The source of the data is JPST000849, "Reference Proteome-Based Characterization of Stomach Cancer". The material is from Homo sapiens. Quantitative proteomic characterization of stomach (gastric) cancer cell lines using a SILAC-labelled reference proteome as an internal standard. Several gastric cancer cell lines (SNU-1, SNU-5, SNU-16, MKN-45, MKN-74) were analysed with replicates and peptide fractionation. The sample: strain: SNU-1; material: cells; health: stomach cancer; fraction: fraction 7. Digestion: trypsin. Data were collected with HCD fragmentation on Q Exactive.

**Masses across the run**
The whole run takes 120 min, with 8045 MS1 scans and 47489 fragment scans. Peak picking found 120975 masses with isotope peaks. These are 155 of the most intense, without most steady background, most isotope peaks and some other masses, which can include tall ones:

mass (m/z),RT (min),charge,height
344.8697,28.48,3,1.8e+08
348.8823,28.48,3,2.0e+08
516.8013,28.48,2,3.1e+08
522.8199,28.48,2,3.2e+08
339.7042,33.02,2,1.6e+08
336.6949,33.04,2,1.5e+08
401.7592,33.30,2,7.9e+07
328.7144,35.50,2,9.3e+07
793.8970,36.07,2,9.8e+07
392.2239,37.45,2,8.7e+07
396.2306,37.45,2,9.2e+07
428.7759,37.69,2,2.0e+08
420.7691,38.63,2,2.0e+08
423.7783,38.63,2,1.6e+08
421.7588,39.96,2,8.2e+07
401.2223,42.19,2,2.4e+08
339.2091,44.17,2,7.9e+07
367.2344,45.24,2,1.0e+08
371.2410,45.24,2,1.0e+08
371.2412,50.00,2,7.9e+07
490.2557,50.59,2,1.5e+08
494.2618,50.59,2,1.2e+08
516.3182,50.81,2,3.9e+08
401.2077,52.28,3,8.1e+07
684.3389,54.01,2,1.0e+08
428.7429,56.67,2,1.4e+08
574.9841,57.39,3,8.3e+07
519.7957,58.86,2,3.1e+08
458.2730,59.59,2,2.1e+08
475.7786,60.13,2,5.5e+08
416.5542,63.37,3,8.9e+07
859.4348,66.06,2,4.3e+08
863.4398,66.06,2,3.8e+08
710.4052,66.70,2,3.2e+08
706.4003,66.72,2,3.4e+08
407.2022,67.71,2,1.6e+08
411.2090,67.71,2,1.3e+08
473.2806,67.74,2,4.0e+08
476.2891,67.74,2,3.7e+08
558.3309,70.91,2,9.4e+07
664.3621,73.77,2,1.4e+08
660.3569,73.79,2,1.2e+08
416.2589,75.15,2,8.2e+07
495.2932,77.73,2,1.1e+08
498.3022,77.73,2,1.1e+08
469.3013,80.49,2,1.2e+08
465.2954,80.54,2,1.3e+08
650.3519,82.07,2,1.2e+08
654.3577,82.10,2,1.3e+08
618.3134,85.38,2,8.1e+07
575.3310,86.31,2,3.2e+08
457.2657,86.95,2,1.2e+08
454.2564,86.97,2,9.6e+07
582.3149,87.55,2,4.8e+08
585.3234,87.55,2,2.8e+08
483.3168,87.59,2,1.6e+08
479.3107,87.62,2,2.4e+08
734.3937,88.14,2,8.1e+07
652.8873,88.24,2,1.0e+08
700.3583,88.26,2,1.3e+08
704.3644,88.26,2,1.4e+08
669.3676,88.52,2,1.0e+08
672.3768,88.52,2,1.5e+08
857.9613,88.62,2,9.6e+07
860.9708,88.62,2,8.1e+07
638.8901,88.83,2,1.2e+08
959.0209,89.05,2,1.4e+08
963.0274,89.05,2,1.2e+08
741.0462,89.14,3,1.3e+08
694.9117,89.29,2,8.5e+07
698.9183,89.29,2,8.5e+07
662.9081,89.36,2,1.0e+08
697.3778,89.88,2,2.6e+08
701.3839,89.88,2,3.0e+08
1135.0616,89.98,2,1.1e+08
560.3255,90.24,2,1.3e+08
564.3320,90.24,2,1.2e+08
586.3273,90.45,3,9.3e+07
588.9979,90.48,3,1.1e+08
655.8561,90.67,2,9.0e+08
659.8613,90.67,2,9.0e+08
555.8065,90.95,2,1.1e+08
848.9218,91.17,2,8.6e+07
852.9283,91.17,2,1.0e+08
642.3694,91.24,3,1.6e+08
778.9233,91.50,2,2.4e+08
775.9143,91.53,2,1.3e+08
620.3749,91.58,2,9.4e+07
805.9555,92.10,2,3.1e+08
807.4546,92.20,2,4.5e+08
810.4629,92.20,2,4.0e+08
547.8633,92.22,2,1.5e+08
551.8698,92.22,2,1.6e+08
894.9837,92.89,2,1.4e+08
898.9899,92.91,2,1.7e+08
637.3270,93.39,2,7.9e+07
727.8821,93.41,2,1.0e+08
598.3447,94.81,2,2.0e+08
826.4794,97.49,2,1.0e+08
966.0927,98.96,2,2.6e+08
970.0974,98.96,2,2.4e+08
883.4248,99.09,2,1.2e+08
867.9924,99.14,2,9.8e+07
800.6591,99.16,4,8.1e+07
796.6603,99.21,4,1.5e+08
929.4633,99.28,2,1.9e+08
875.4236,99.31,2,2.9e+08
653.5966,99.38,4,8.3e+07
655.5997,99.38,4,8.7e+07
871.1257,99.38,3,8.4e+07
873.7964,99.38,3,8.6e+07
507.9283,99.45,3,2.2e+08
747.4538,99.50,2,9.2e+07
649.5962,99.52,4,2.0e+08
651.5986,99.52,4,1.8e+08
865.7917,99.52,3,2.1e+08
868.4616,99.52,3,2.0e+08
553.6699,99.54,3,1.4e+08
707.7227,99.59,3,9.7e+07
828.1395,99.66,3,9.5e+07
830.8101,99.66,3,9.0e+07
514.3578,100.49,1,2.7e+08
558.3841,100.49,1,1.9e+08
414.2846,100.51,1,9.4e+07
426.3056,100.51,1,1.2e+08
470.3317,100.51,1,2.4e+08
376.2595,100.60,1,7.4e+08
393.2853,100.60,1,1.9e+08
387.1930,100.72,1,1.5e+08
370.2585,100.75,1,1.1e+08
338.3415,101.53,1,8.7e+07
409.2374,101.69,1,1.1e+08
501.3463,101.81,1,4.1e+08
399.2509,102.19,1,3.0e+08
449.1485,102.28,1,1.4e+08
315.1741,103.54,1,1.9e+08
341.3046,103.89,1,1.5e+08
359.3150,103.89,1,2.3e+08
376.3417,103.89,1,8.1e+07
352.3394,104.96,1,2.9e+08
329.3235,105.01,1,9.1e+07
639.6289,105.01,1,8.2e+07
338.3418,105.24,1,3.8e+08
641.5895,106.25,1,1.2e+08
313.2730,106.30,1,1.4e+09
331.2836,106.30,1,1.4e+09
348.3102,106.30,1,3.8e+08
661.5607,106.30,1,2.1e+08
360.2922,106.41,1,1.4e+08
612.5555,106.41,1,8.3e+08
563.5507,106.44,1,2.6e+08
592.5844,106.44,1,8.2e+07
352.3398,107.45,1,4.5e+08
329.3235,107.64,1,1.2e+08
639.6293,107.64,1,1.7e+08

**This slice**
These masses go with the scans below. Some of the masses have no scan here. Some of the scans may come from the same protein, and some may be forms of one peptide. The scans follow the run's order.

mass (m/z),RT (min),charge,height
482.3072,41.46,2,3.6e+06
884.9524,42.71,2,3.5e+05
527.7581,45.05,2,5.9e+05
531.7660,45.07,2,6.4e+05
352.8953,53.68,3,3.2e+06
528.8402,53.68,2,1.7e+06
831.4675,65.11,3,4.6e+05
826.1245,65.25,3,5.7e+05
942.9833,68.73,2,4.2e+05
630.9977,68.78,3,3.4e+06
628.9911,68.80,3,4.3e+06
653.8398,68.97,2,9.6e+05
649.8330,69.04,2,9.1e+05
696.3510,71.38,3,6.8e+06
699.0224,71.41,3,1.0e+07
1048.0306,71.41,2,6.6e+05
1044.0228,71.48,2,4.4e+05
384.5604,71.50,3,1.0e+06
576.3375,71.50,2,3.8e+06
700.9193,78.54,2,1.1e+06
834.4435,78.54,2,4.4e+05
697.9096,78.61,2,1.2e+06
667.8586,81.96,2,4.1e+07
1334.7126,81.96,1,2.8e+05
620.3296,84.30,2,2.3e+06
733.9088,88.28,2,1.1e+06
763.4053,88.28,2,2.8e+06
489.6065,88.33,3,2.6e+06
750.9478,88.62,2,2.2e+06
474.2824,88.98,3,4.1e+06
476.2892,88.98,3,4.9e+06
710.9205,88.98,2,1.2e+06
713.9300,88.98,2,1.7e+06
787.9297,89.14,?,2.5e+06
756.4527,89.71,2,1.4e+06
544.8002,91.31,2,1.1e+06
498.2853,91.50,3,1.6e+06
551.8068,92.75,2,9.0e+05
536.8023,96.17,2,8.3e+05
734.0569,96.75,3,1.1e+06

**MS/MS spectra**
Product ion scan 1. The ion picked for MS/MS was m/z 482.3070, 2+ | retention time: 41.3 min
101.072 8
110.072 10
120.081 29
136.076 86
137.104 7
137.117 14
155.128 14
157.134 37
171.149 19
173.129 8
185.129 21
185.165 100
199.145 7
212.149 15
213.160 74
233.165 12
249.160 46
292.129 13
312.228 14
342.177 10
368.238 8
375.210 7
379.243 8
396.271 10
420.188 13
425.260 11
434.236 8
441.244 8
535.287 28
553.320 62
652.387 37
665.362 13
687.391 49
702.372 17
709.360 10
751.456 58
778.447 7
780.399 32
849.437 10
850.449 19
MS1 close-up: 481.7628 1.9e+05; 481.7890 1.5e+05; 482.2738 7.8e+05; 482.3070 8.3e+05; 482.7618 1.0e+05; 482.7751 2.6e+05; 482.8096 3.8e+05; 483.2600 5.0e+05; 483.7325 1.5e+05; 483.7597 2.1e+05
Marked peaks: 155.128 y1 | 212.149 y2 | 368.238 y4 | 425.260 y5 | 553.320 y7 | 652.387 y8 | 751.456 y9 | 213.160 b2 | 312.228 b3 | 137.117 y1-H2O | 185.165 a2 | 171.149 internal-VV-CO | 199.145 internal-VV
Possible identities:
* LVVVGAGGVGK[Label:13C(6)15N(2)] 99%
Protein: GTPase HRas (HRAS, P01112) (or a close relative)

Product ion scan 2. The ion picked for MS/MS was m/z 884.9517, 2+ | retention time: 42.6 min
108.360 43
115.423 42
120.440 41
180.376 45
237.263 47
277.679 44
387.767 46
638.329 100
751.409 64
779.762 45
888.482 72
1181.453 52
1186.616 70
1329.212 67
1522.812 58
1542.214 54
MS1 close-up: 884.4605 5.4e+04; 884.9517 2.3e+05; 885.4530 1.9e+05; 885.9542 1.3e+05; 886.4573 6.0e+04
Marked peaks: 638.329 y6 | 751.409 y7 | 888.482 y8 | 1186.616 y11
Possible identities:
* LNSHMNALHLGSQANR[Label:13C(6)] 75%
Protein: Glucose-6-phosphate 1-dehydrogenase (G6PD, P11413), if the peptide is right

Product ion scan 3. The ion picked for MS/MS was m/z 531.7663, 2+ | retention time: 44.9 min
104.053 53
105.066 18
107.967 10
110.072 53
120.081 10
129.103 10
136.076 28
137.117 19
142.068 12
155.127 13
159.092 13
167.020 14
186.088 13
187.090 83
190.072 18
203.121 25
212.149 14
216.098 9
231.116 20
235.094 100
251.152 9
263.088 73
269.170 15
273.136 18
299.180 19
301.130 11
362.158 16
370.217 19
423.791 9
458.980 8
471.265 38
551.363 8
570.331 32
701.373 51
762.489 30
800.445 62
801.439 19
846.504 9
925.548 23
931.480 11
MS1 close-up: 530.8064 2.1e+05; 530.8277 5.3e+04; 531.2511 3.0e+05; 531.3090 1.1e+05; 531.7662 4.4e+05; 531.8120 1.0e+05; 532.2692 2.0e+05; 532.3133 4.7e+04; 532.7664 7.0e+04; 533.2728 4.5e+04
Marked peaks: 155.127 y1 | 212.149 y2 | 299.180 y3 | 370.217 y4 | 471.265 y5 | 570.331 y6 | 701.373 y7 | 800.445 y8 | 931.480 y9 | 263.088 b2 | 362.158 b3 | 137.117 y1-H2O | 235.094 a2 | 203.121 internal-MV-CO | 216.098 internal-ASG | 231.116 internal-MV | 104.053 immonium M
Possible identities:
* MMVMVTASGK[Label:13C(6)15N(2)] 99%
Protein: ER membrane protein complex subunit 1 (EMC1, Q8N766)

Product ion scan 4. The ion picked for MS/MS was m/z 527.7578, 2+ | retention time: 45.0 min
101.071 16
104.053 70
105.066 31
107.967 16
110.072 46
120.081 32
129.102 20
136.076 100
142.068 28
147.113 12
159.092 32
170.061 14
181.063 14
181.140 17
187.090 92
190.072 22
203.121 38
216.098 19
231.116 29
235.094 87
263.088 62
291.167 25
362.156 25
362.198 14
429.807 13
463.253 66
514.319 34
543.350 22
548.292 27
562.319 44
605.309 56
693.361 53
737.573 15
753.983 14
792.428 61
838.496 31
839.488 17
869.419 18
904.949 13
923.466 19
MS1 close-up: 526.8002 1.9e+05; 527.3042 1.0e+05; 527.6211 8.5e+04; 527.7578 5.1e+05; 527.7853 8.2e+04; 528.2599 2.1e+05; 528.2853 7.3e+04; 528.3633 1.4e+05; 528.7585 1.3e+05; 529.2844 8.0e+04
Relative to scan 3, this peptide measures about 8.02 Da lighter. The peaks in common include that scan's b2 and b3. Moved by the same mass: that scan's y1 to 147.113, y3 to 291.167, y5 to 463.253, y6 to 562.319, y7 to 693.361.
Marked peaks: 147.113 y1 | 291.167 y3 | 463.253 y5 | 562.319 y6 | 693.361 y7 | 792.428 y8 | 923.466 y9 | 263.088 b2 | 362.156 b3 | 129.102 y1-H2O | 235.094 a2 | 216.098 internal-ASG | 104.053 immonium M
Possible identities:
* MMVMVTASGK 99%
Protein: ER membrane protein complex subunit 1 (EMC1, Q8N766)

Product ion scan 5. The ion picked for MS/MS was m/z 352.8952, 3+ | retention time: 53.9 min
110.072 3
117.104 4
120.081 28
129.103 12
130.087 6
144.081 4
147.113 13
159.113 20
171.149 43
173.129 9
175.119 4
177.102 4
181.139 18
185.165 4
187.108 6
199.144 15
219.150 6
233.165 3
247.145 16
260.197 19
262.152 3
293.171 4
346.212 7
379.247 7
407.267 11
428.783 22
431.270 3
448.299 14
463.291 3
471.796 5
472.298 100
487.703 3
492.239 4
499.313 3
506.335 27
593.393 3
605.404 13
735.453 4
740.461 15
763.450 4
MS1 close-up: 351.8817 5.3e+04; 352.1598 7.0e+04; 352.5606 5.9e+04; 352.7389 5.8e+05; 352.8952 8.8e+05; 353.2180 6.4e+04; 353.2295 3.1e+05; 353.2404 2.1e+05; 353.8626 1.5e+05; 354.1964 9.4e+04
Marked peaks: 181.139 y1 | 448.299 y4 | 379.247 y6++ | 428.783 y7++ | 472.298 y8++ | 763.450 b7 | 431.270 y4-NH3 | 593.393 y5-NH3 | 740.461 y6-NH3 | 463.291 y8-H2O++ | 173.129 a2 | 159.113 internal-SV-CO | 187.108 internal-SV | 219.150 internal-VF-CO | 247.145 internal-VF | 120.081 immonium F
Possible identities:
* ISVFR[Label:13C(6)]PGLR[Label:13C(6)] 99%
Protein: Single-stranded DNA-binding protein, mitochondrial (SSBP1, Q04837)

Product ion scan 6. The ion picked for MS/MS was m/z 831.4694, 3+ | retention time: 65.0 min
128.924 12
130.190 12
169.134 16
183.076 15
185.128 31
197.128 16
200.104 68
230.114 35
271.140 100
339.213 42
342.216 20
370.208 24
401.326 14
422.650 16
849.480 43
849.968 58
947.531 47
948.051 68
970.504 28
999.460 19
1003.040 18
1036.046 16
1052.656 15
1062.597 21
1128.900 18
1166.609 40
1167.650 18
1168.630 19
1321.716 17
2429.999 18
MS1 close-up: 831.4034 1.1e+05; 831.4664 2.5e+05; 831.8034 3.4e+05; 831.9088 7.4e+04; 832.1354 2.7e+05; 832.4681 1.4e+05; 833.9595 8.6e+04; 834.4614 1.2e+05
Marked peaks: 339.213 y3 | 970.504 y9 | 1166.609 y11 | 849.480 y16++ | 947.531 y18++ | 200.104 b2 | 271.140 b3 | 370.208 b4 | 1003.040 y19-NH3++ | 183.076 b2-NH3 | 342.216 a4 | 169.134 internal-PV-CO | 185.128 internal-LA | 197.128 internal-PV | 230.114 internal-TQ
Possible identities:
* AQAVTQPVPLANK[Label:13C(6)15N(2)]PVPAQSTFPSK[Label:13C(6)15N(2)] 90%
Protein: YLP motif-containing protein 1 (YLPM1, P49750)

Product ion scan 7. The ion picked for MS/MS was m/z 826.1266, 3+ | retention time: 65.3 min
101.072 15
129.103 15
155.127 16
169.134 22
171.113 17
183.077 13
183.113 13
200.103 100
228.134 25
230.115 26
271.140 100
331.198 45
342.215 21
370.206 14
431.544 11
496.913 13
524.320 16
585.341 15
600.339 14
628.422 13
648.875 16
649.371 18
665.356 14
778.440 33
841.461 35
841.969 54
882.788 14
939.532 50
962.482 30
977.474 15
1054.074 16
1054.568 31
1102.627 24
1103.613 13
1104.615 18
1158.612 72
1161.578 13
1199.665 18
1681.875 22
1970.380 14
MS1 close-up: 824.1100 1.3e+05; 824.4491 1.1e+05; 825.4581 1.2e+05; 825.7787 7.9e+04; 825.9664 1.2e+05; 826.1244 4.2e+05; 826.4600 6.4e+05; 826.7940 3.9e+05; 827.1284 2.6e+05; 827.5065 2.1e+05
Compared with scan 6, this peptide measures about 16.03 Da lighter. Shared peaks include that scan's b2, b3 and b4. Shifted by that mass, divided by the ion's charge: that scan's y16++ to 841.461, y18++ to 939.532.
Marked peaks: 331.198 y3 | 962.482 y9 | 1158.612 y11 | 841.461 y16++ | 939.532 y18++ | 1054.074 y20++ | 1103.613 y21++ | 200.103 b2 | 271.140 b3 | 370.206 b4 | 841.969 b17++ | 129.103 y1-H2O | 183.077 b2-NH3 | 342.215 a4 | 171.113 internal-AV | 230.115 internal-TQ | 524.320 internal-PLANK | 101.072 immonium Q | 1054.568 y20++ isotope
Possible identities:
* AQAVTQPVPLANKPVPAQSTFPSK 90%
Protein: YLP motif-containing protein 1 (YLPM1, P49750)

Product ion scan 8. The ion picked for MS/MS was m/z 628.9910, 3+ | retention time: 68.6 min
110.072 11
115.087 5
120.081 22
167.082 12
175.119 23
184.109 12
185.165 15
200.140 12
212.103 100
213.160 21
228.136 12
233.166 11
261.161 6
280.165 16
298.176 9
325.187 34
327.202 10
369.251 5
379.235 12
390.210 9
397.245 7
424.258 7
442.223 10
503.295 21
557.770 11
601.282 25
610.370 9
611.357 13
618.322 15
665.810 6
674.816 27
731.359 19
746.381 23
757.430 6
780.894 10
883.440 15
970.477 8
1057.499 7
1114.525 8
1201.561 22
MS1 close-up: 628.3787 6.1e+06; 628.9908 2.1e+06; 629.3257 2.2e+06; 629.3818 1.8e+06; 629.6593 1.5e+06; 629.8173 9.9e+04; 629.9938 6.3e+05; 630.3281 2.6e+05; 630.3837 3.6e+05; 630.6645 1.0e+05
Marked peaks: 175.119 y1 | 390.210 y3 | 503.295 y4 | 618.322 y5 | 746.381 y6 | 883.440 y7 | 442.223 y7++ | 970.477 y8 | 1057.499 y9 | 1114.525 y10 | 557.770 y10++ | 1201.561 y11 | 601.282 y11++ | 674.816 y12++ | 731.359 y13++ | 780.894 y14++ | 212.103 b2 | 325.187 b3 | 424.258 b4 | 665.810 y12-H2O++ | 184.109 a2 | 185.165 internal-IV-CO | 200.140 internal-NI-CO | 213.160 internal-IV | 228.136 internal-NI | 233.166 internal-LF-CO | 261.161 internal-LF | 327.202 internal-NIV | 110.072 immonium H | 120.081 immonium F
Possible identities:
* PNIVLFSGSSHQDLSQR 99%
Protein: Ribose-phosphate pyrophosphokinase 2 (PRPS2, P11908)

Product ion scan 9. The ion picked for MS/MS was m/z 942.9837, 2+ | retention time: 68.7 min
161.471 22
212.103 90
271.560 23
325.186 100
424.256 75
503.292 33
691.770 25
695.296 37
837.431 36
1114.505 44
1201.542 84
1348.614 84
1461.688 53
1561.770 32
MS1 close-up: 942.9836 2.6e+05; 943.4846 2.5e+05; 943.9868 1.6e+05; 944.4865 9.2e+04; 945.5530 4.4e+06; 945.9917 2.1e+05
The same neutral mass as scan 8, at another charge and at about the same time. Shared peaks include scan 8's b2, b3, b4, y4, y10 and y11.
Marked peaks: 503.292 y4 | 1114.505 y10 | 1201.542 y11 | 1348.614 y12 | 1461.688 y13 | 837.431 y15++ | 212.103 b2 | 325.186 b3 | 424.256 b4
Possible identities:
* PNIVLFSGSSHQDLSQR 90%
Protein: Ribose-phosphate pyrophosphokinase 2 (PRPS2, P11908)

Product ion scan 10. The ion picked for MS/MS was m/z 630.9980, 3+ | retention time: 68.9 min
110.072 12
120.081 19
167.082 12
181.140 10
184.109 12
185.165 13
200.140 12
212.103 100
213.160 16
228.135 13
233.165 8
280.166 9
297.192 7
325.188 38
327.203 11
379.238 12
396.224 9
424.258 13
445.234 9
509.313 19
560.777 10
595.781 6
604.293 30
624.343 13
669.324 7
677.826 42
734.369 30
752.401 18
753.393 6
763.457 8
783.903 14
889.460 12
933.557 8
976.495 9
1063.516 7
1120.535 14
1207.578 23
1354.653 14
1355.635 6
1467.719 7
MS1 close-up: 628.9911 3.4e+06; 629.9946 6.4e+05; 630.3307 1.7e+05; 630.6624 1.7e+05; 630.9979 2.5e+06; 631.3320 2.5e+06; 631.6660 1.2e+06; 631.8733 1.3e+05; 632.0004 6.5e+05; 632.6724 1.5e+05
Compared with scan 9, this peptide measures about 6.02 Da heavier. Shared peaks include scan 9's b2, b3 and b4. Moved by the same mass: that scan's y4 to 509.313, y11 to 1207.578, y12 to 1354.653, y13 to 1467.719.
Marked peaks: 181.140 y1 | 509.313 y4 | 624.343 y5 | 752.401 y6 | 889.460 y7 | 445.234 y7++ | 976.495 y8 | 1063.516 y9 | 560.777 y10++ | 1207.578 y11 | 604.293 y11++ | 1354.653 y12 | 677.826 y12++ | 1467.719 y13 | 734.369 y13++ | 783.903 y14++ | 212.103 b2 | 325.188 b3 | 424.258 b4 | 595.781 y11-NH3++ | 184.109 a2 | 297.192 a3 | 185.165 internal-IV-CO | 200.140 internal-NI-CO | 213.160 internal-IV | 228.135 internal-NI | 327.203 internal-NIV | 110.072 immonium H | 120.081 immonium F
Possible identities:
* PNIVLFSGSSHQDLSQR[Label:13C(6)] 99%
Protein: Ribose-phosphate pyrophosphokinase 2 (PRPS2, P11908)

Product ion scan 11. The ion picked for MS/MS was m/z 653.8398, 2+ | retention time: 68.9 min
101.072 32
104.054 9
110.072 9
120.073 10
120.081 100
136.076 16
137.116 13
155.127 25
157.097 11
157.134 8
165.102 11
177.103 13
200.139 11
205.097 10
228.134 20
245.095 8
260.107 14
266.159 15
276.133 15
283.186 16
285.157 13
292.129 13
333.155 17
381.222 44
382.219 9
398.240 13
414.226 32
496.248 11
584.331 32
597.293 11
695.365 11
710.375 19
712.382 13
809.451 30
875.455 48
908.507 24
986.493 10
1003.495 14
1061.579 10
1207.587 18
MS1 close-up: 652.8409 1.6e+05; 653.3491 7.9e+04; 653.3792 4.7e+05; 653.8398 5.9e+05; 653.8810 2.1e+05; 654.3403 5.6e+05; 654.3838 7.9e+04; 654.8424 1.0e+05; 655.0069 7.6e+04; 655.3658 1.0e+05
Marked peaks: 155.127 y1 | 283.186 y2 | 414.226 y3 | 584.331 y5 | 712.382 y6 | 875.455 y7 | 157.097 b2 | 137.116 y1-H2O | 266.159 y2-NH3 | 695.365 y6-NH3 | 986.493 y8-NH3 | 177.103 internal-GF-CO | 205.097 internal-GF | 260.107 internal-MQ | 276.133 internal-FQ | 292.129 internal-QY | 333.155 internal-GFQ | 101.072 immonium Q | 104.054 immonium M | 120.081 immonium F | 136.076 immonium Y
Possible identities:
* VGFQYQGIMQK[Label:13C(6)15N(2)] 99%
Protein: YLP motif-containing protein 1 (YLPM1, P49750)

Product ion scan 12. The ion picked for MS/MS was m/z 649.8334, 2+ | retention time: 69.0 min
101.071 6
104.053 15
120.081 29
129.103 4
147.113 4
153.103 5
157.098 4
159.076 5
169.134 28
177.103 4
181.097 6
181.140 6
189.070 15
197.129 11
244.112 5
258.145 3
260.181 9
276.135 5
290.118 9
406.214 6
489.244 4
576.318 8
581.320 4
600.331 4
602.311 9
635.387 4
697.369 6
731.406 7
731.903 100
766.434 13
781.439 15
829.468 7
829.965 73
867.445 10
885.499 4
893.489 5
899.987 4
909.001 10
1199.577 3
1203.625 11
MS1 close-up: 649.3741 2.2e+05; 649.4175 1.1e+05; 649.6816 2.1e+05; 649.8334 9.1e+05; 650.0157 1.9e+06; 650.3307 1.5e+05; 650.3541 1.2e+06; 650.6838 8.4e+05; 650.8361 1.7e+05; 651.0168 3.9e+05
Against scan 11, this peptide measures about 8.01 Da lighter. The peaks in common include that scan's b2. Moved by the same mass: that scan's y1 to 147.113, y3 to 406.214, y5 to 576.318, y7 to 867.445.
Marked peaks: 147.113 y1 | 406.214 y3 | 576.318 y5 | 867.445 y7 | 1199.577 y10 | 157.098 b2 | 258.145 y2-NH3 | 129.103 a2 | 101.071 immonium Q | 104.053 immonium M | 120.081 immonium F
Possible identities:
* VGFQYQGIMQK 99%
Protein: YLP motif-containing protein 1 (YLPM1, P49750)

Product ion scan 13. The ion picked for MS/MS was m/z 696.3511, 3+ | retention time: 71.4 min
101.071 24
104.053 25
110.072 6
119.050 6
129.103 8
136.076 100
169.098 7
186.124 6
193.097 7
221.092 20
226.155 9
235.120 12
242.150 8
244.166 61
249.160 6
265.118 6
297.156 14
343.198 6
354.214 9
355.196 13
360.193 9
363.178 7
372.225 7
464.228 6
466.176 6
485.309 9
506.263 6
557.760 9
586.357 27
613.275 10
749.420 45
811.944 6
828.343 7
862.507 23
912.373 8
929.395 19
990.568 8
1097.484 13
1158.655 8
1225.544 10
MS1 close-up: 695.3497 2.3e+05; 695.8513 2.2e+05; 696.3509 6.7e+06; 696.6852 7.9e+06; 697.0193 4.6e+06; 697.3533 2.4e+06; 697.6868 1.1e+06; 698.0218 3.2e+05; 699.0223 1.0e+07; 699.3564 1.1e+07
Marked peaks: 244.166 y2 | 372.225 y3 | 485.309 y4 | 586.357 y5 | 749.420 y6 | 862.507 y7 | 990.568 y8 | 1158.655 y10 | 221.092 b2 | 466.176 b4 | 828.343 b7 | 929.395 b8 | 1097.484 b10 | 1225.544 b11 | 613.275 b11++ | 129.103 y1-H2O | 226.155 y2-H2O | 354.214 y3-H2O | 355.196 y3-NH3 | 912.373 b8-NH3 | 193.097 a2 | 169.098 internal-PA | 235.120 internal-PH | 242.150 internal-QL | 265.118 internal-YT | 297.156 internal-PAQ | 343.198 internal-TLQ | 363.178 internal-PHQ | 464.228 internal-PHQT | 506.263 internal-QLYT | 101.071 immonium Q | 104.053 immonium M | 110.072 immonium H | 136.076 immonium Y
Possible identities:
* YGMNPHQTPAQLYTLQPK 99%
Protein: Bifunctional purine biosynthesis protein ATIC (ATIC, P31939)

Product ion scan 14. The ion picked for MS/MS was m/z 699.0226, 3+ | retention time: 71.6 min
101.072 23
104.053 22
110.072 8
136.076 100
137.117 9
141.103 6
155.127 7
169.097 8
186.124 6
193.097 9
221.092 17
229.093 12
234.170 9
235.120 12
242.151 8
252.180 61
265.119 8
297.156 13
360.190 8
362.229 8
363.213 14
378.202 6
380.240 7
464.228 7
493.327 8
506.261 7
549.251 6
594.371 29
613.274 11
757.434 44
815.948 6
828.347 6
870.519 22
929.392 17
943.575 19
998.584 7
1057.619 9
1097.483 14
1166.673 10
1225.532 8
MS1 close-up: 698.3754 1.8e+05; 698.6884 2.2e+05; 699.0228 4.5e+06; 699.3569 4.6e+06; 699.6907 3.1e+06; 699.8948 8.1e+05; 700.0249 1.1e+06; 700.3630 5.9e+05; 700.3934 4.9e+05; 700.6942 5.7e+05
Compared with scan 13, the neutral mass is about 8.01 Da heavier. The peaks in common include scan 13's b2, b7, b8, b10, b11 and b11++. Moved by the same mass: that scan's y2 to 252.180, y3 to 380.240, y4 to 493.327, y5 to 594.371, y6 to 757.434.
Marked peaks: 155.127 y1 | 252.180 y2 | 380.240 y3 | 493.327 y4 | 594.371 y5 | 757.434 y6 | 870.519 y7 | 998.584 y8 | 1166.673 y10 | 221.092 b2 | 828.347 b7 | 929.392 b8 | 1097.483 b10 | 549.251 b10++ | 1225.532 b11 | 613.274 b11++ | 137.117 y1-H2O | 234.170 y2-H2O | 362.229 y3-H2O | 363.213 y3-NH3 | 193.097 a2 | 141.103 internal-PA-CO | 169.097 internal-PA | 235.120 internal-PH | 242.151 internal-QL | 265.119 internal-YT | 297.156 internal-PAQ | 360.190 internal-LYT-H2O | 378.202 internal-LYT | 464.228 internal-PHQT | 506.261 internal-QLYT | 101.072 immonium Q | 104.053 immonium M | 110.072 immonium H | 136.076 immonium Y
Possible identities:
* YGMNPHQTPAQLYTLQPK[Label:13C(6)15N(2)] 99%
Protein: Bifunctional purine biosynthesis protein ATIC (ATIC, P31939)

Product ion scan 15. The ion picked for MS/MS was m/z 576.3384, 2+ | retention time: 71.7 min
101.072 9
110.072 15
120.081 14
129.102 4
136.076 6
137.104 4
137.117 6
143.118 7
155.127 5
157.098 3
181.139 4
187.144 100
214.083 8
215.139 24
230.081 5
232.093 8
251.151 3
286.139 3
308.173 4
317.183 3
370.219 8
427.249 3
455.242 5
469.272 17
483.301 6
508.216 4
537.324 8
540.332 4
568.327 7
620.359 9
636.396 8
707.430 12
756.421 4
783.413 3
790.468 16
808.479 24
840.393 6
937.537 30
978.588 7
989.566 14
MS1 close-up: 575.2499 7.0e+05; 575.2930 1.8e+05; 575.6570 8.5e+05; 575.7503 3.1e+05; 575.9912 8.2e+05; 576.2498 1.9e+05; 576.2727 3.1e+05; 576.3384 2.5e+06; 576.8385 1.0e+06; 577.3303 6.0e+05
Marked peaks: 155.127 y1 | 370.219 y3 | 483.301 y4 | 620.359 y5 | 790.468 y7 | 937.537 y8 | 469.272 y8++ | 215.139 b2 | 137.117 y1-H2O | 187.144 a2 | 251.151 internal-LH | 308.173 internal-GLH | 455.242 internal-FGLH | 101.072 immonium Q | 110.072 immonium H | 120.081 immonium F
Possible identities:
* TLFGLHLSQK[Label:13C(6)15N(2)] 99%
Protein: Bifunctional purine biosynthesis protein ATIC (ATIC, P31939)

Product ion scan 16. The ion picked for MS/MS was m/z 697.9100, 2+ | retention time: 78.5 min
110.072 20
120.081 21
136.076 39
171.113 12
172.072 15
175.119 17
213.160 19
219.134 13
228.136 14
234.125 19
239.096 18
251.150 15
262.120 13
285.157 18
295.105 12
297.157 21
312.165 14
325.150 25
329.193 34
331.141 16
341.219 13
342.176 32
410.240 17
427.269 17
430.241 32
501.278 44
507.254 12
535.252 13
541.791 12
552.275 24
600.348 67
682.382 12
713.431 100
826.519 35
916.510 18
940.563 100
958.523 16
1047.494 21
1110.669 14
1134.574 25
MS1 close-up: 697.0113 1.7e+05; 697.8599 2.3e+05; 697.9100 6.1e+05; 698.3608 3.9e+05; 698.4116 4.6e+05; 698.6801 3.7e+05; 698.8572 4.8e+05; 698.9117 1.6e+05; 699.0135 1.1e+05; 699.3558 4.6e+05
Marked peaks: 175.119 y1 | 329.193 y3 | 430.241 y4 | 501.278 y5 | 600.348 y6 | 713.431 y7 | 826.519 y8 | 940.563 y9 | 1110.669 y11 | 171.113 b2 | 285.157 b3 | 342.176 b4 | 682.382 b7 | 312.165 y3-NH3 | 325.150 b4-NH3 | 552.275 b6-NH3 | 172.072 internal-GN | 213.160 internal-IV | 228.136 internal-IN | 341.219 internal-INI
Possible identities:
* LGNGINIIVATPGR 99%
Protein: ATP-dependent RNA helicase DDX18 (DDX18, Q9NVP1)

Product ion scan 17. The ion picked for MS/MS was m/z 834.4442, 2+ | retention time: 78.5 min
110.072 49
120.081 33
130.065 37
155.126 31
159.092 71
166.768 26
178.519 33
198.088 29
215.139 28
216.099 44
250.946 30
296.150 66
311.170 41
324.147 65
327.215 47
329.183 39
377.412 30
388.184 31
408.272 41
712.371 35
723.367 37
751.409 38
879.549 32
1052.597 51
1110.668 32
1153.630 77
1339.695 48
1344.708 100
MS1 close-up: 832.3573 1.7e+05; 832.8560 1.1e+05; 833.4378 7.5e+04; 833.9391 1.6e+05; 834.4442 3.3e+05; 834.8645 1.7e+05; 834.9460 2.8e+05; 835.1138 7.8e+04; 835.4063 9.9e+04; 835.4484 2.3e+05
Marked peaks: 155.126 y1 | 327.215 y3 | 751.409 y7 | 1052.597 y10 | 1153.630 y11 | 1339.695 y12 | 216.099 b2 | 329.183 b3 | 198.088 b2-H2O | 311.170 b3-H2O | 215.139 internal-TI | 110.072 immonium H | 159.092 immonium W
Possible identities:
* QSIWTSTISSHLATK[Label:13C(6)15N(2)] 99%
Protein: Dihydropteridine reductase (QDPR, P09417)

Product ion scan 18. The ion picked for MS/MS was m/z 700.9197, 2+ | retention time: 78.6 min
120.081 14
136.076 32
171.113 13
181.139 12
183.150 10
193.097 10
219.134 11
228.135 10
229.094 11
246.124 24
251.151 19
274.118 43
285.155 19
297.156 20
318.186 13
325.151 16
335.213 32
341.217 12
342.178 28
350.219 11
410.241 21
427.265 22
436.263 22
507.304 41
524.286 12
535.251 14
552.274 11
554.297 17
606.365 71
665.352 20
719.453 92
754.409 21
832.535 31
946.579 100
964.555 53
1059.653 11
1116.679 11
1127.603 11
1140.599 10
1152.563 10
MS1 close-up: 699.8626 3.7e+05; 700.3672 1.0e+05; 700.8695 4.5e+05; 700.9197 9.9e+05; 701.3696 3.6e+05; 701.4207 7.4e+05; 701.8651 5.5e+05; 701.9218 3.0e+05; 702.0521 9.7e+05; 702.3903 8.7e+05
Against scan 16, the neutral mass is about 6.02 Da heavier. Recurring here: scan 16's b2, b3 and b4. Moved by the same mass: that scan's y1 to 181.139, y3 to 335.213, y4 to 436.263, y5 to 507.304, y6 to 606.365.
Marked peaks: 181.139 y1 | 335.213 y3 | 436.263 y4 | 507.304 y5 | 606.365 y6 | 719.453 y7 | 832.535 y8 | 946.579 y9 | 1059.653 y10 | 1116.679 y11 | 171.113 b2 | 285.155 b3 | 342.178 b4 | 318.186 y3-NH3 | 325.151 b4-NH3 | 552.274 b6-NH3 | 665.352 b7-NH3 | 228.135 internal-IN | 229.094 internal-GNG | 341.217 internal-INI
Possible identities:
* LGNGINIIVATPGR[Label:13C(6)] 99%
Protein: ATP-dependent RNA helicase DDX18 (DDX18, Q9NVP1)

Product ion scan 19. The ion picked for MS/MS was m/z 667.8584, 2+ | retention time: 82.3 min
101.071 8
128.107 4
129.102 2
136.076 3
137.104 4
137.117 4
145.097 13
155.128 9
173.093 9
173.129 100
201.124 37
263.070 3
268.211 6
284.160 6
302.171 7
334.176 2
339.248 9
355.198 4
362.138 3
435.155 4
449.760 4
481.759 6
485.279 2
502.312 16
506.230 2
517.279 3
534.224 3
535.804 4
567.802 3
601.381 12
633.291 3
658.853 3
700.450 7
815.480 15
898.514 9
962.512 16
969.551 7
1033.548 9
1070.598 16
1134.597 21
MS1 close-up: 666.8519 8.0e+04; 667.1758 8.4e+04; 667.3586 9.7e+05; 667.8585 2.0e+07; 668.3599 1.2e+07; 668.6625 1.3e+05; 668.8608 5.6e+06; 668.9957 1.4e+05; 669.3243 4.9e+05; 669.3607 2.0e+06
Marked peaks: 155.128 y1 | 268.211 y2 | 339.248 y3 | 502.312 y4 | 601.381 y5 | 700.450 y6 | 815.480 y7 | 962.512 y8 | 481.759 y8++ | 1033.548 y9 | 517.279 y9++ | 1134.597 y10 | 567.802 y10++ | 201.124 b2 | 302.171 b3 | 137.117 y1-H2O | 898.514 y8-CH4SO | 449.760 y8-CH4SO++ | 969.551 y9-CH4SO | 485.279 y9-CH4SO++ | 1070.598 y10-CH4SO | 535.804 y10-CH4SO++ | 284.160 b3-H2O | 355.198 b4-H2O | 173.129 a2 | 658.853 p-H2O++ | 145.097 internal-TA-CO | 173.093 internal-TA | 263.070 internal-M[Oxidation]D | 334.176 internal-VYA | 362.138 internal-M[Oxidation]DV | 435.155 internal-TAM[Oxidation]D | 136.076 immonium Y
Possible identities:
* TVTAM[Oxidation]DVVYALK[Label:13C(6)15N(2)] 99%
Protein: Histone H4 (H4C1, P62805)

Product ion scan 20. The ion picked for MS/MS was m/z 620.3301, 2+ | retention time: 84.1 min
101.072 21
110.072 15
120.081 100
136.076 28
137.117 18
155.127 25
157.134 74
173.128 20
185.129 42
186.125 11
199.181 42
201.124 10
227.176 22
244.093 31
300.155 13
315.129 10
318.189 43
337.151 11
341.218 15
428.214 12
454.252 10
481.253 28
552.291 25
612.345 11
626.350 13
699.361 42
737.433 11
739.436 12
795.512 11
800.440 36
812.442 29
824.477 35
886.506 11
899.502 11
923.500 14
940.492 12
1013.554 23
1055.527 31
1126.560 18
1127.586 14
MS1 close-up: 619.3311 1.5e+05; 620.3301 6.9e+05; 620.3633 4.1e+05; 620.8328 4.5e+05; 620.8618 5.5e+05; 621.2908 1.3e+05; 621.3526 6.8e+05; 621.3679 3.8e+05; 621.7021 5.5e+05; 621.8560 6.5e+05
Marked peaks: 155.127 y1 | 318.189 y2 | 481.253 y3 | 552.291 y4 | 699.361 y5 | 812.442 y6 | 940.492 y7 | 1055.527 y8 | 1126.560 y9 | 185.129 b2 | 300.155 b3 | 428.214 b4 | 137.117 y1-H2O | 157.134 a2 | 244.093 internal-DQ | 315.129 internal-ADQ | 101.072 immonium Q | 120.081 immonium F | 136.076 immonium Y
Possible identities:
* LADQIFAYYK[Label:13C(6)15N(2)] 99%
Protein: Cytoplasmic FMR1-interacting protein 1 (CYFIP1, Q7L576) (or a close relative)

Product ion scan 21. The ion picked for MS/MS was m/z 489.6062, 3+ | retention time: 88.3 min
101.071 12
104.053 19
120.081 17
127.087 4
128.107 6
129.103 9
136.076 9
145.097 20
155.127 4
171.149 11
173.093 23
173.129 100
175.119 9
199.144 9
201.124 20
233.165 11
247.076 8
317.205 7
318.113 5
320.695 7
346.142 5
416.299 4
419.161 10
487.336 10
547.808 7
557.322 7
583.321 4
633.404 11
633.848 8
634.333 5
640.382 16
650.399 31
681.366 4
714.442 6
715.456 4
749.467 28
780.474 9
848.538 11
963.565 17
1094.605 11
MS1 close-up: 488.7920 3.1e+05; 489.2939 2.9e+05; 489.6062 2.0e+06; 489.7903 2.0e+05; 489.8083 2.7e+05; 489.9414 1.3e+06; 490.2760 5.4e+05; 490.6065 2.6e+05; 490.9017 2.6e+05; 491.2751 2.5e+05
Compared with scan 19, this peptide measures about 132.09 Da heavier. Recurring here: scan 19's b2. Moved by the same mass, divided by the ion's charge: scan 19's y8 to 1094.605 (y9 here), y8++ to 547.808 (y9++ here), y9++ to 583.321 (y10++ here), y10++ to 633.848 (y11++ here).
Marked peaks: 175.119 y1 | 416.299 y3 | 487.336 y4 | 650.399 y5 | 749.467 y6 | 848.538 y7 | 963.565 y8 | 1094.605 y9 | 547.808 y9++ | 583.321 y10++ | 633.848 y11++ | 201.124 b2 | 173.129 a2 | 145.097 internal-TA-CO | 171.149 internal-VV-CO | 173.093 internal-TA | 199.144 internal-VV | 247.076 internal-MD | 318.113 internal-AMD | 346.142 internal-MDV | 419.161 internal-TAMD | 104.053 immonium M | 136.076 immonium Y
Possible identities:
* TVTAMDVVYALKR 99%
Protein: Histone H4 (H4C1, P62805)

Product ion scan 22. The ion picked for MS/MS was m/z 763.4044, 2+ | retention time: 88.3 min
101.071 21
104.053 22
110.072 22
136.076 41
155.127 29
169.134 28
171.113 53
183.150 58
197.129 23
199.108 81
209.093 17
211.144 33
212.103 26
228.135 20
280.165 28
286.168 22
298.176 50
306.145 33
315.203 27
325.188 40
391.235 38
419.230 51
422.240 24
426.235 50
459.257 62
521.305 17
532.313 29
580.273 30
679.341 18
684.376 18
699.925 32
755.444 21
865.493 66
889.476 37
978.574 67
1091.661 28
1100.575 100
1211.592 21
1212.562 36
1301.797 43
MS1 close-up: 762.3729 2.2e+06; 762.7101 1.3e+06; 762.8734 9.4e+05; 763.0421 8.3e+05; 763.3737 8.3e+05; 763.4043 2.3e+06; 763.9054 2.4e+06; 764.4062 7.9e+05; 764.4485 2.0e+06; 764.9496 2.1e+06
Marked peaks: 155.127 y1 | 286.168 y2 | 580.273 y4 | 679.341 y5 | 889.476 y7 | 1100.575 y9 | 199.108 b2 | 298.176 b3 | 426.235 b4 | 280.165 b3-H2O | 171.113 a2 | 325.188 internal-PVQ | 422.240 internal-PVQP | 521.305 internal-PNPIV | 684.376 internal-PNPIVY | 101.071 immonium Q | 104.053 immonium M | 136.076 immonium Y
Possible identities:
* TPVQPNPIVYMMK[Label:13C(6)15N(2)] 99%
Protein: NADH dehydrogenase [ubiquinone] 1 beta subcomplex subunit 10 (NDUFB10, O96000)

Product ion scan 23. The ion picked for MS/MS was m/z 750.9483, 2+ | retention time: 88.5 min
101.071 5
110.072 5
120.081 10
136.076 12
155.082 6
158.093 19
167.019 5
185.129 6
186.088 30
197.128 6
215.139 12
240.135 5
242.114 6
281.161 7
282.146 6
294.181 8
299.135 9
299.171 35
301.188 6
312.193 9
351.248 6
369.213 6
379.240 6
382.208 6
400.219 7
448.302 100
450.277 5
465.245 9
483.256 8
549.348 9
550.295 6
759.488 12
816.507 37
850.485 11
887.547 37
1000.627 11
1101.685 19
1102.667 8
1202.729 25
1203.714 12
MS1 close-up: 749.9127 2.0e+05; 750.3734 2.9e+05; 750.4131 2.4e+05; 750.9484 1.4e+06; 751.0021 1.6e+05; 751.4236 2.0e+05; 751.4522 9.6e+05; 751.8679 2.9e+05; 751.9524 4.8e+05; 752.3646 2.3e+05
Marked peaks: 351.248 y3 | 448.302 y4 | 549.348 y5 | 759.488 y7 | 816.507 y8 | 887.547 y9 | 1000.627 y10 | 1101.685 y11 | 1202.729 y12 | 186.088 b2 | 299.171 b3 | 400.219 b4 | 281.161 b3-H2O | 282.146 b3-NH3 | 382.208 b4-H2O | 483.256 b5-H2O | 158.093 a2 | 155.082 internal-GP | 185.129 internal-AL | 197.128 internal-PV | 215.139 internal-LT | 294.181 internal-PPV | 312.193 internal-PLT | 369.213 internal-GPLT
Possible identities:
* NALTTLAGPLTPPVK[Label:13C(6)15N(2)] 99%
Protein: Negative elongation factor A (NELFA, Q9H3P2)

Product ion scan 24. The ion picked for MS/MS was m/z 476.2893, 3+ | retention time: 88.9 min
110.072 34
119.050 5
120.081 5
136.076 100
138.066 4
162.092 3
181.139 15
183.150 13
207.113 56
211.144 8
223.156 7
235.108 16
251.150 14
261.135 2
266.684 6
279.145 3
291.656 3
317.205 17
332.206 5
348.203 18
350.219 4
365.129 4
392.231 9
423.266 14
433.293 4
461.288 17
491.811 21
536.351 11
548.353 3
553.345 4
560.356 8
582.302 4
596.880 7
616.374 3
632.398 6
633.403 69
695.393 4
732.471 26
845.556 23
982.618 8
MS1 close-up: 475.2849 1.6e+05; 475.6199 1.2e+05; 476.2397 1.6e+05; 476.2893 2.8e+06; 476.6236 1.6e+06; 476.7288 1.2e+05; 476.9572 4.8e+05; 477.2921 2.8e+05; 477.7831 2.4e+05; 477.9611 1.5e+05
Marked peaks: 181.139 y1 | 423.266 y3 | 536.351 y4 | 633.403 y5 | 317.205 y5++ | 732.471 y6 | 845.556 y7 | 982.618 y8 | 491.811 y8++ | 548.353 y9++ | 596.880 y10++ | 632.398 y11++ | 235.108 b2 | 582.302 b5 | 291.656 b5++ | 695.393 b6 | 616.374 y5-NH3 | 207.113 a2 | 183.150 internal-PL-CO | 211.144 internal-PL | 223.156 internal-LH-CO | 251.150 internal-LH | 348.203 internal-PLH | 350.219 internal-HLV | 461.288 internal-PLHL | 560.356 internal-PLHLV | 110.072 immonium H | 136.076 immonium Y
Possible identities:
* YAPLHLVPLIER[Label:13C(6)] 99%
Protein: Cytoplasmic FMR1-interacting protein 1 (CYFIP1, Q7L576) (or a close relative)

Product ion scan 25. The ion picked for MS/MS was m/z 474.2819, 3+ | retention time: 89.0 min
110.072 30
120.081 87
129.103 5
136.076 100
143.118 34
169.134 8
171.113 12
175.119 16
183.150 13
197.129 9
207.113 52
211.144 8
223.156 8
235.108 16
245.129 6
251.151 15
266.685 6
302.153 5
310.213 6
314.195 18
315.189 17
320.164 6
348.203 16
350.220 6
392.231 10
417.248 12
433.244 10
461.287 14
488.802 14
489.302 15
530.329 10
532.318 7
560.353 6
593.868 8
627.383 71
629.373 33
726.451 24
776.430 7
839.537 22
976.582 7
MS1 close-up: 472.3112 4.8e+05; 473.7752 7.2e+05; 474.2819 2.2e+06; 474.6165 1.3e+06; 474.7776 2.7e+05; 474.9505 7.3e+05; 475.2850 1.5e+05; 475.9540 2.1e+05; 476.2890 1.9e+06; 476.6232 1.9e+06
Relative to scan 24, this peptide measures about 6.02 Da lighter. The peaks in common include scan 24's b2. Moved by the same mass, divided by the ion's charge: that scan's y1 to 175.119, y3 to 417.248, y4 to 530.329, y5 to 627.383, y5++ to 314.195.
Marked peaks: 175.119 y1 | 417.248 y3 | 530.329 y4 | 627.383 y5 | 314.195 y5++ | 726.451 y6 | 839.537 y7 | 488.802 y8++ | 593.868 y10++ | 235.108 b2 | 207.113 a2 | 169.134 internal-VP-CO | 183.150 internal-PL-CO | 197.129 internal-VP | 211.144 internal-PL | 223.156 internal-LH-CO | 251.151 internal-LH | 310.213 internal-LVP | 348.203 internal-PLH | 350.220 internal-HLV | 461.287 internal-PLHL | 560.353 internal-PLHLV | 110.072 immonium H | 136.076 immonium Y | 489.302 y8++ isotope
Possible identities:
* YAPLHLVPLIER 99%
Protein: Cytoplasmic FMR1-interacting protein 1 (CYFIP1, Q7L576) (or a close relative)

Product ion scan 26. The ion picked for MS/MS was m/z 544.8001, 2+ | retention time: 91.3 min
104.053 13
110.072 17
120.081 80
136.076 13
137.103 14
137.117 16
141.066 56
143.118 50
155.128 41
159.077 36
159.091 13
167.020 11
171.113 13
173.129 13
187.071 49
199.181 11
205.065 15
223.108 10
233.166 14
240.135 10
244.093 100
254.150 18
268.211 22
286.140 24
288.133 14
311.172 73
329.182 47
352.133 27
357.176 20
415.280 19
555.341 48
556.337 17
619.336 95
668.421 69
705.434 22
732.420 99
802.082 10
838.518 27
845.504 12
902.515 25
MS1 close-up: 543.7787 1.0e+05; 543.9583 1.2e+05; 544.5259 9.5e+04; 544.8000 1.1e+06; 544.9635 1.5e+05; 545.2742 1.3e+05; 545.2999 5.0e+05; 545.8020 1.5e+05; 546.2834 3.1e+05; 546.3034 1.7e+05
Marked peaks: 155.128 y1 | 268.211 y2 | 415.280 y3 | 619.336 y5 | 732.420 y6 | 845.504 y7 | 187.071 b2 | 244.093 b3 | 357.176 b4 | 137.117 y1-H2O | 555.341 y5-CH4SO | 668.421 y6-CH4SO | 159.077 a2 | 329.182 a4 | 143.118 internal-GL-CO | 171.113 internal-GL | 205.065 internal-GM[Oxidation] | 286.140 internal-DGL | 352.133 internal-GM[Oxidation]F | 104.053 immonium M | 120.081 immonium F
Possible identities:
* ADGLLGM[Oxidation]FLK[Label:13C(6)15N(2)] 99%
Protein: ER membrane protein complex subunit 1 (EMC1, Q8N766)

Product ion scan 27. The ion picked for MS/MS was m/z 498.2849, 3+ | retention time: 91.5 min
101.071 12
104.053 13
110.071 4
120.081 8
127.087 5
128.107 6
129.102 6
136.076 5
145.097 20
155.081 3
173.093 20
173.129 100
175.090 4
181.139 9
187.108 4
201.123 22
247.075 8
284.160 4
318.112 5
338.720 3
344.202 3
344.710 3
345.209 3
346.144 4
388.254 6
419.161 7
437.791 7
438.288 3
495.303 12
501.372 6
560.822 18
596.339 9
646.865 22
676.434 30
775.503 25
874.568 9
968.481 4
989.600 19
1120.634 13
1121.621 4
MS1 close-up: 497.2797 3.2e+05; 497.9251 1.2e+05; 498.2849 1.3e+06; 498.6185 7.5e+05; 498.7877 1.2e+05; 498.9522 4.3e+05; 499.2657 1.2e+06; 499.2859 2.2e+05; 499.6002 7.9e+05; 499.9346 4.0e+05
Marked peaks: 181.139 y1 | 1120.634 y9 | 560.822 y9++ | 596.339 y10++ | 646.865 y11++ | 201.123 b2 | 284.160 b3-H2O | 173.129 a2 | 145.097 internal-TA-CO | 155.081 internal-TA-H2O | 173.093 internal-TA | 104.053 immonium M | 136.076 immonium Y
Possible identities:
* TVTAM[Oxidation]DVVYALK[Label:2H(4)]R[Label:13C(6)] 30%
Protein: Histone H4 (H4C1, P62805), if the peptide is right

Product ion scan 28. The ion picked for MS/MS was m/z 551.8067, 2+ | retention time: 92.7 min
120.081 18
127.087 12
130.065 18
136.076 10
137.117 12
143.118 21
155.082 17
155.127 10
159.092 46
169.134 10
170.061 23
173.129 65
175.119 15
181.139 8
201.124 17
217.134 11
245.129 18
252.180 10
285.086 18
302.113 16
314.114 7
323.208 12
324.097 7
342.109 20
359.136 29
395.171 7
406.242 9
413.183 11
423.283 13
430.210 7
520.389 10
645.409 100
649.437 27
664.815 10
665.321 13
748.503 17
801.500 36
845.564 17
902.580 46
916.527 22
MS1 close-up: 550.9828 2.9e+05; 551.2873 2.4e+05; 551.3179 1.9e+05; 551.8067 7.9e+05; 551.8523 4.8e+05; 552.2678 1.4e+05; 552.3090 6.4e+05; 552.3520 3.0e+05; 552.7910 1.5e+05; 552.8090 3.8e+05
Marked peaks: 175.119 y1 | 645.409 y5 | 323.208 y5++ | 801.500 y7 | 916.527 y8 | 302.113 b2 | 359.136 b3 | 120.081 immonium F | 159.092 immonium W
Possible identities:
* WDGVPFILR 99%
Protein: Glucose-6-phosphate 1-dehydrogenase (G6PD, P11413)

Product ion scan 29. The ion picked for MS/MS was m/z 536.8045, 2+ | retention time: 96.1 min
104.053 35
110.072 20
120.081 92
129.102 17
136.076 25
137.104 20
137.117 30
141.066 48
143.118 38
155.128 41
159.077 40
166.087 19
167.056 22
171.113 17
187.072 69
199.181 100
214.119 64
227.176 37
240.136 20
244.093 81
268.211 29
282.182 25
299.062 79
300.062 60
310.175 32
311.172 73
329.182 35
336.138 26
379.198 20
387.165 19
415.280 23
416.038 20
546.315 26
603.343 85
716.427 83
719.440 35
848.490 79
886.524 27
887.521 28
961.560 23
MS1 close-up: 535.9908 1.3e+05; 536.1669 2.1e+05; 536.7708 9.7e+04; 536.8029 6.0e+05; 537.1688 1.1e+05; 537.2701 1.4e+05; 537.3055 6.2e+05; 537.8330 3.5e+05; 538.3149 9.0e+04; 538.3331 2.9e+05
Compared with scan 26, the neutral mass is about 15.99 Da lighter. The peaks in common include scan 26's b2, b3, y1, y2 and y3. Moved by the same mass: that scan's y5 to 603.343, y6 to 716.427.
Marked peaks: 155.128 y1 | 268.211 y2 | 415.280 y3 | 603.343 y5 | 716.427 y6 | 187.072 b2 | 244.093 b3 | 137.117 y1-H2O | 159.077 a2 | 336.138 internal-GMF | 104.053 immonium M | 120.081 immonium F
Possible identities:
* ADGLLGMFLK[Label:13C(6)15N(2)] 90%
Protein: ER membrane protein complex subunit 1 (EMC1, Q8N766)

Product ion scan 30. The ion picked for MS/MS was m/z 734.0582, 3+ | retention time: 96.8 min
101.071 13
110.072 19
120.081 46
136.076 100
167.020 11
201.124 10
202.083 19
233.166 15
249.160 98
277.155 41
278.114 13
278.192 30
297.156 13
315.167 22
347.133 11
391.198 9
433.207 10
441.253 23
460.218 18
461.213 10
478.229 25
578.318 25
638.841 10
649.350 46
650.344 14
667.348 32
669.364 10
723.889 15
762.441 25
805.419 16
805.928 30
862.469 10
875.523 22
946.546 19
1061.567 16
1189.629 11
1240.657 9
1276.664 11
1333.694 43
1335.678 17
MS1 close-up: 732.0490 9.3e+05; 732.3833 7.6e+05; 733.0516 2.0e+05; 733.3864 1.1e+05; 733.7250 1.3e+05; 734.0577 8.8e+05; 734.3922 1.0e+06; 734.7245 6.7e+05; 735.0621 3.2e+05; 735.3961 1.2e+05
Marked peaks: 278.192 y2 | 441.253 y3 | 578.318 y4 | 649.350 y5 | 762.441 y6 | 875.523 y7 | 946.546 y8 | 1061.567 y9 | 1189.629 y10 | 1276.664 y11 | 638.841 y11++ | 1333.694 y12 | 667.348 y12++ | 723.889 y13++ | 805.419 y14++ | 277.155 b2 | 391.198 b3 | 478.229 b4 | 460.218 b4-H2O | 249.160 a2 | 201.124 internal-SI | 202.083 internal-NS | 278.114 internal-YN | 297.156 internal-NSI-H2O | 315.167 internal-NSI | 101.071 immonium Q | 110.072 immonium H | 136.076 immonium Y
Possible identities:
* IYNSIYIGSQDALIAHYPR[Label:13C(6)] 99%
Protein: Splicing factor 3B subunit 1 (SF3B1, O75533)

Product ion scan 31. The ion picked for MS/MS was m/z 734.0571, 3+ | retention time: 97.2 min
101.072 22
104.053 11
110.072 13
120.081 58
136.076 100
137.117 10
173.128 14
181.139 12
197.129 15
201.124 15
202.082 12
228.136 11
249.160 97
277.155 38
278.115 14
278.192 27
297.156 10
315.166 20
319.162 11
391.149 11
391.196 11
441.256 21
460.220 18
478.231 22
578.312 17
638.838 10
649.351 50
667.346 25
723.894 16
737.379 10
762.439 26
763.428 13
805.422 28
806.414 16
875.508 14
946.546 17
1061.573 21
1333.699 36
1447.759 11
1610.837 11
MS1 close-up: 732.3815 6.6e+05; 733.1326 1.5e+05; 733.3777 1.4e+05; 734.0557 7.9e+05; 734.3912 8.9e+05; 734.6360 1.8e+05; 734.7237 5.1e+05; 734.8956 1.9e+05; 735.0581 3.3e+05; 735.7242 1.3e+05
The same precursor as scan 30 and at about the same time. Recurring here: scan 30's y7, y8, y9, y11++, y12, y12++, y13++ and y14++.
Marked peaks: 181.139 y1 | 278.192 y2 | 441.256 y3 | 578.312 y4 | 649.351 y5 | 762.439 y6 | 875.508 y7 | 946.546 y8 | 1061.573 y9 | 638.838 y11++ | 1333.699 y12 | 667.346 y12++ | 723.894 y13++ | 805.422 y14++ | 277.155 b2 | 391.196 b3 | 478.231 b4 | 460.220 b4-H2O | 249.160 a2 | 173.128 internal-SI-CO | 201.124 internal-SI | 202.082 internal-NS | 278.115 internal-YN | 297.156 internal-NSI-H2O | 315.166 internal-NSI | 101.072 immonium Q | 110.072 immonium H | 136.076 immonium Y
Possible identities:
* IYNSIYIGSQDALIAHYPR[Label:13C(6)] 99%
Protein: Splicing factor 3B subunit 1 (SF3B1, O75533)

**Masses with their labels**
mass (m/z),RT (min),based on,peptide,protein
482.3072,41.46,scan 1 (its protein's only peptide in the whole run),LVVVGAGGVGK[Label:13C(6)15N(2)],HRAS (or a close relative) (rests on one peptide)
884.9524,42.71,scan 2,LNSHMNALHLGSQANR[Label:13C(6)] (uncertain),"G6PD, if the peptide is right"
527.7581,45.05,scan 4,MMVMVTASGK,EMC1
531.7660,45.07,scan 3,MMVMVTASGK[Label:13C(6)15N(2)],EMC1
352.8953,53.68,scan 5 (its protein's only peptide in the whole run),ISVFR[Label:13C(6)]PGLR[Label:13C(6)],SSBP1 (rests on one peptide)
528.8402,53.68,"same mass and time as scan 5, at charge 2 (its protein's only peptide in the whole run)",ISVFR[Label:13C(6)]PGLR[Label:13C(6)],SSBP1 (rests on one peptide)
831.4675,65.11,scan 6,AQAVTQPVPLANK[Label:13C(6)15N(2)]PVPAQSTFPSK[Label:13C(6)15N(2)],YLPM1
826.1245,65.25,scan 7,AQAVTQPVPLANKPVPAQSTFPSK,YLPM1
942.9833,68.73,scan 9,PNIVLFSGSSHQDLSQR,PRPS2
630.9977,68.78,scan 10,PNIVLFSGSSHQDLSQR[Label:13C(6)],PRPS2
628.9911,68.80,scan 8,PNIVLFSGSSHQDLSQR,PRPS2
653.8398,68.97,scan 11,VGFQYQGIMQK[Label:13C(6)15N(2)],YLPM1
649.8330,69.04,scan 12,VGFQYQGIMQK,YLPM1
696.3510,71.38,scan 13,YGMNPHQTPAQLYTLQPK,ATIC
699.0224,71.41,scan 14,YGMNPHQTPAQLYTLQPK[Label:13C(6)15N(2)],ATIC
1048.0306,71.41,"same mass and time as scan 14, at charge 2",YGMNPHQTPAQLYTLQPK[Label:13C(6)15N(2)],ATIC
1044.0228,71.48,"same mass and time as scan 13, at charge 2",YGMNPHQTPAQLYTLQPK,ATIC
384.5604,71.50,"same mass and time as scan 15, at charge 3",TLFGLHLSQK[Label:13C(6)15N(2)],ATIC
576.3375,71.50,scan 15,TLFGLHLSQK[Label:13C(6)15N(2)],ATIC
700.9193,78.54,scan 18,LGNGINIIVATPGR[Label:13C(6)],DDX18
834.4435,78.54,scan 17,QSIWTSTISSHLATK[Label:13C(6)15N(2)],QDPR
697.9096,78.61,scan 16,LGNGINIIVATPGR,DDX18
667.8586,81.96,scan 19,TVTAM[Oxidation]DVVYALK[Label:13C(6)15N(2)],H4C1
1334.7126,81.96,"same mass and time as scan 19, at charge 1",TVTAM[Oxidation]DVVYALK[Label:13C(6)15N(2)],H4C1
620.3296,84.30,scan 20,LADQIFAYYK[Label:13C(6)15N(2)],CYFIP1 (or a close relative)
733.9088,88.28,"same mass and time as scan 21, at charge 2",TVTAMDVVYALKR,H4C1
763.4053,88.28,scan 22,TPVQPNPIVYMMK[Label:13C(6)15N(2)],NDUFB10
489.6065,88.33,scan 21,TVTAMDVVYALKR,H4C1
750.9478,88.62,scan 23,NALTTLAGPLTPPVK[Label:13C(6)15N(2)],NELFA
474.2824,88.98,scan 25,YAPLHLVPLIER,CYFIP1 (or a close relative)
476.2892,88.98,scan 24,YAPLHLVPLIER[Label:13C(6)],CYFIP1 (or a close relative)
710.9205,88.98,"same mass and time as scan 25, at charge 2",YAPLHLVPLIER,CYFIP1 (or a close relative)
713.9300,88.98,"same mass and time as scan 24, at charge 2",YAPLHLVPLIER[Label:13C(6)],CYFIP1 (or a close relative)
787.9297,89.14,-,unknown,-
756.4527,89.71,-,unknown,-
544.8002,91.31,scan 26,ADGLLGM[Oxidation]FLK[Label:13C(6)15N(2)],EMC1
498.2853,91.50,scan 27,TVTAM[Oxidation]DVVYALK[Label:2H(4)]R[Label:13C(6)] (only a guess),"H4C1, if the peptide is right"
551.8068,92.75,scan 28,WDGVPFILR,G6PD
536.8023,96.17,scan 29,ADGLLGMFLK[Label:13C(6)15N(2)],EMC1
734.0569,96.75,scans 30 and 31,IYNSIYIGSQDALIAHYPR[Label:13C(6)],SF3B1

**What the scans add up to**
- Scans 3, 4, 26 and 29: 2 peptides of ER membrane protein complex subunit 1 (EMC1, Q8N766). These scans cover residues 477-486 and 535-544 of its 993 residues.
- Scans 6, 7, 11 and 12: 2 peptides of YLP motif-containing protein 1 (YLPM1, P49750). These scans cover residues 398-408 and 938-961 of its 2146 residues.
- Scans 13, 14 and 15: 2 peptides of Bifunctional purine biosynthesis protein ATIC (ATIC, P31939). These scans cover residues 208-225 and 380-389 of its 592 residues.
- Scans 19 and 21: 2 peptides of Histone H4 (H4C1, P62805). These scans cover residues 81-93 of its 103 residues. Scan 27 may belong here too.
- Scans 20, 24 and 25: 2 peptides of Cytoplasmic FMR1-interacting protein 1 (CYFIP1, Q7L576). These scans cover residues 706-715 and 1054-1065 of its 1253 residues. Each could also come from a close relative.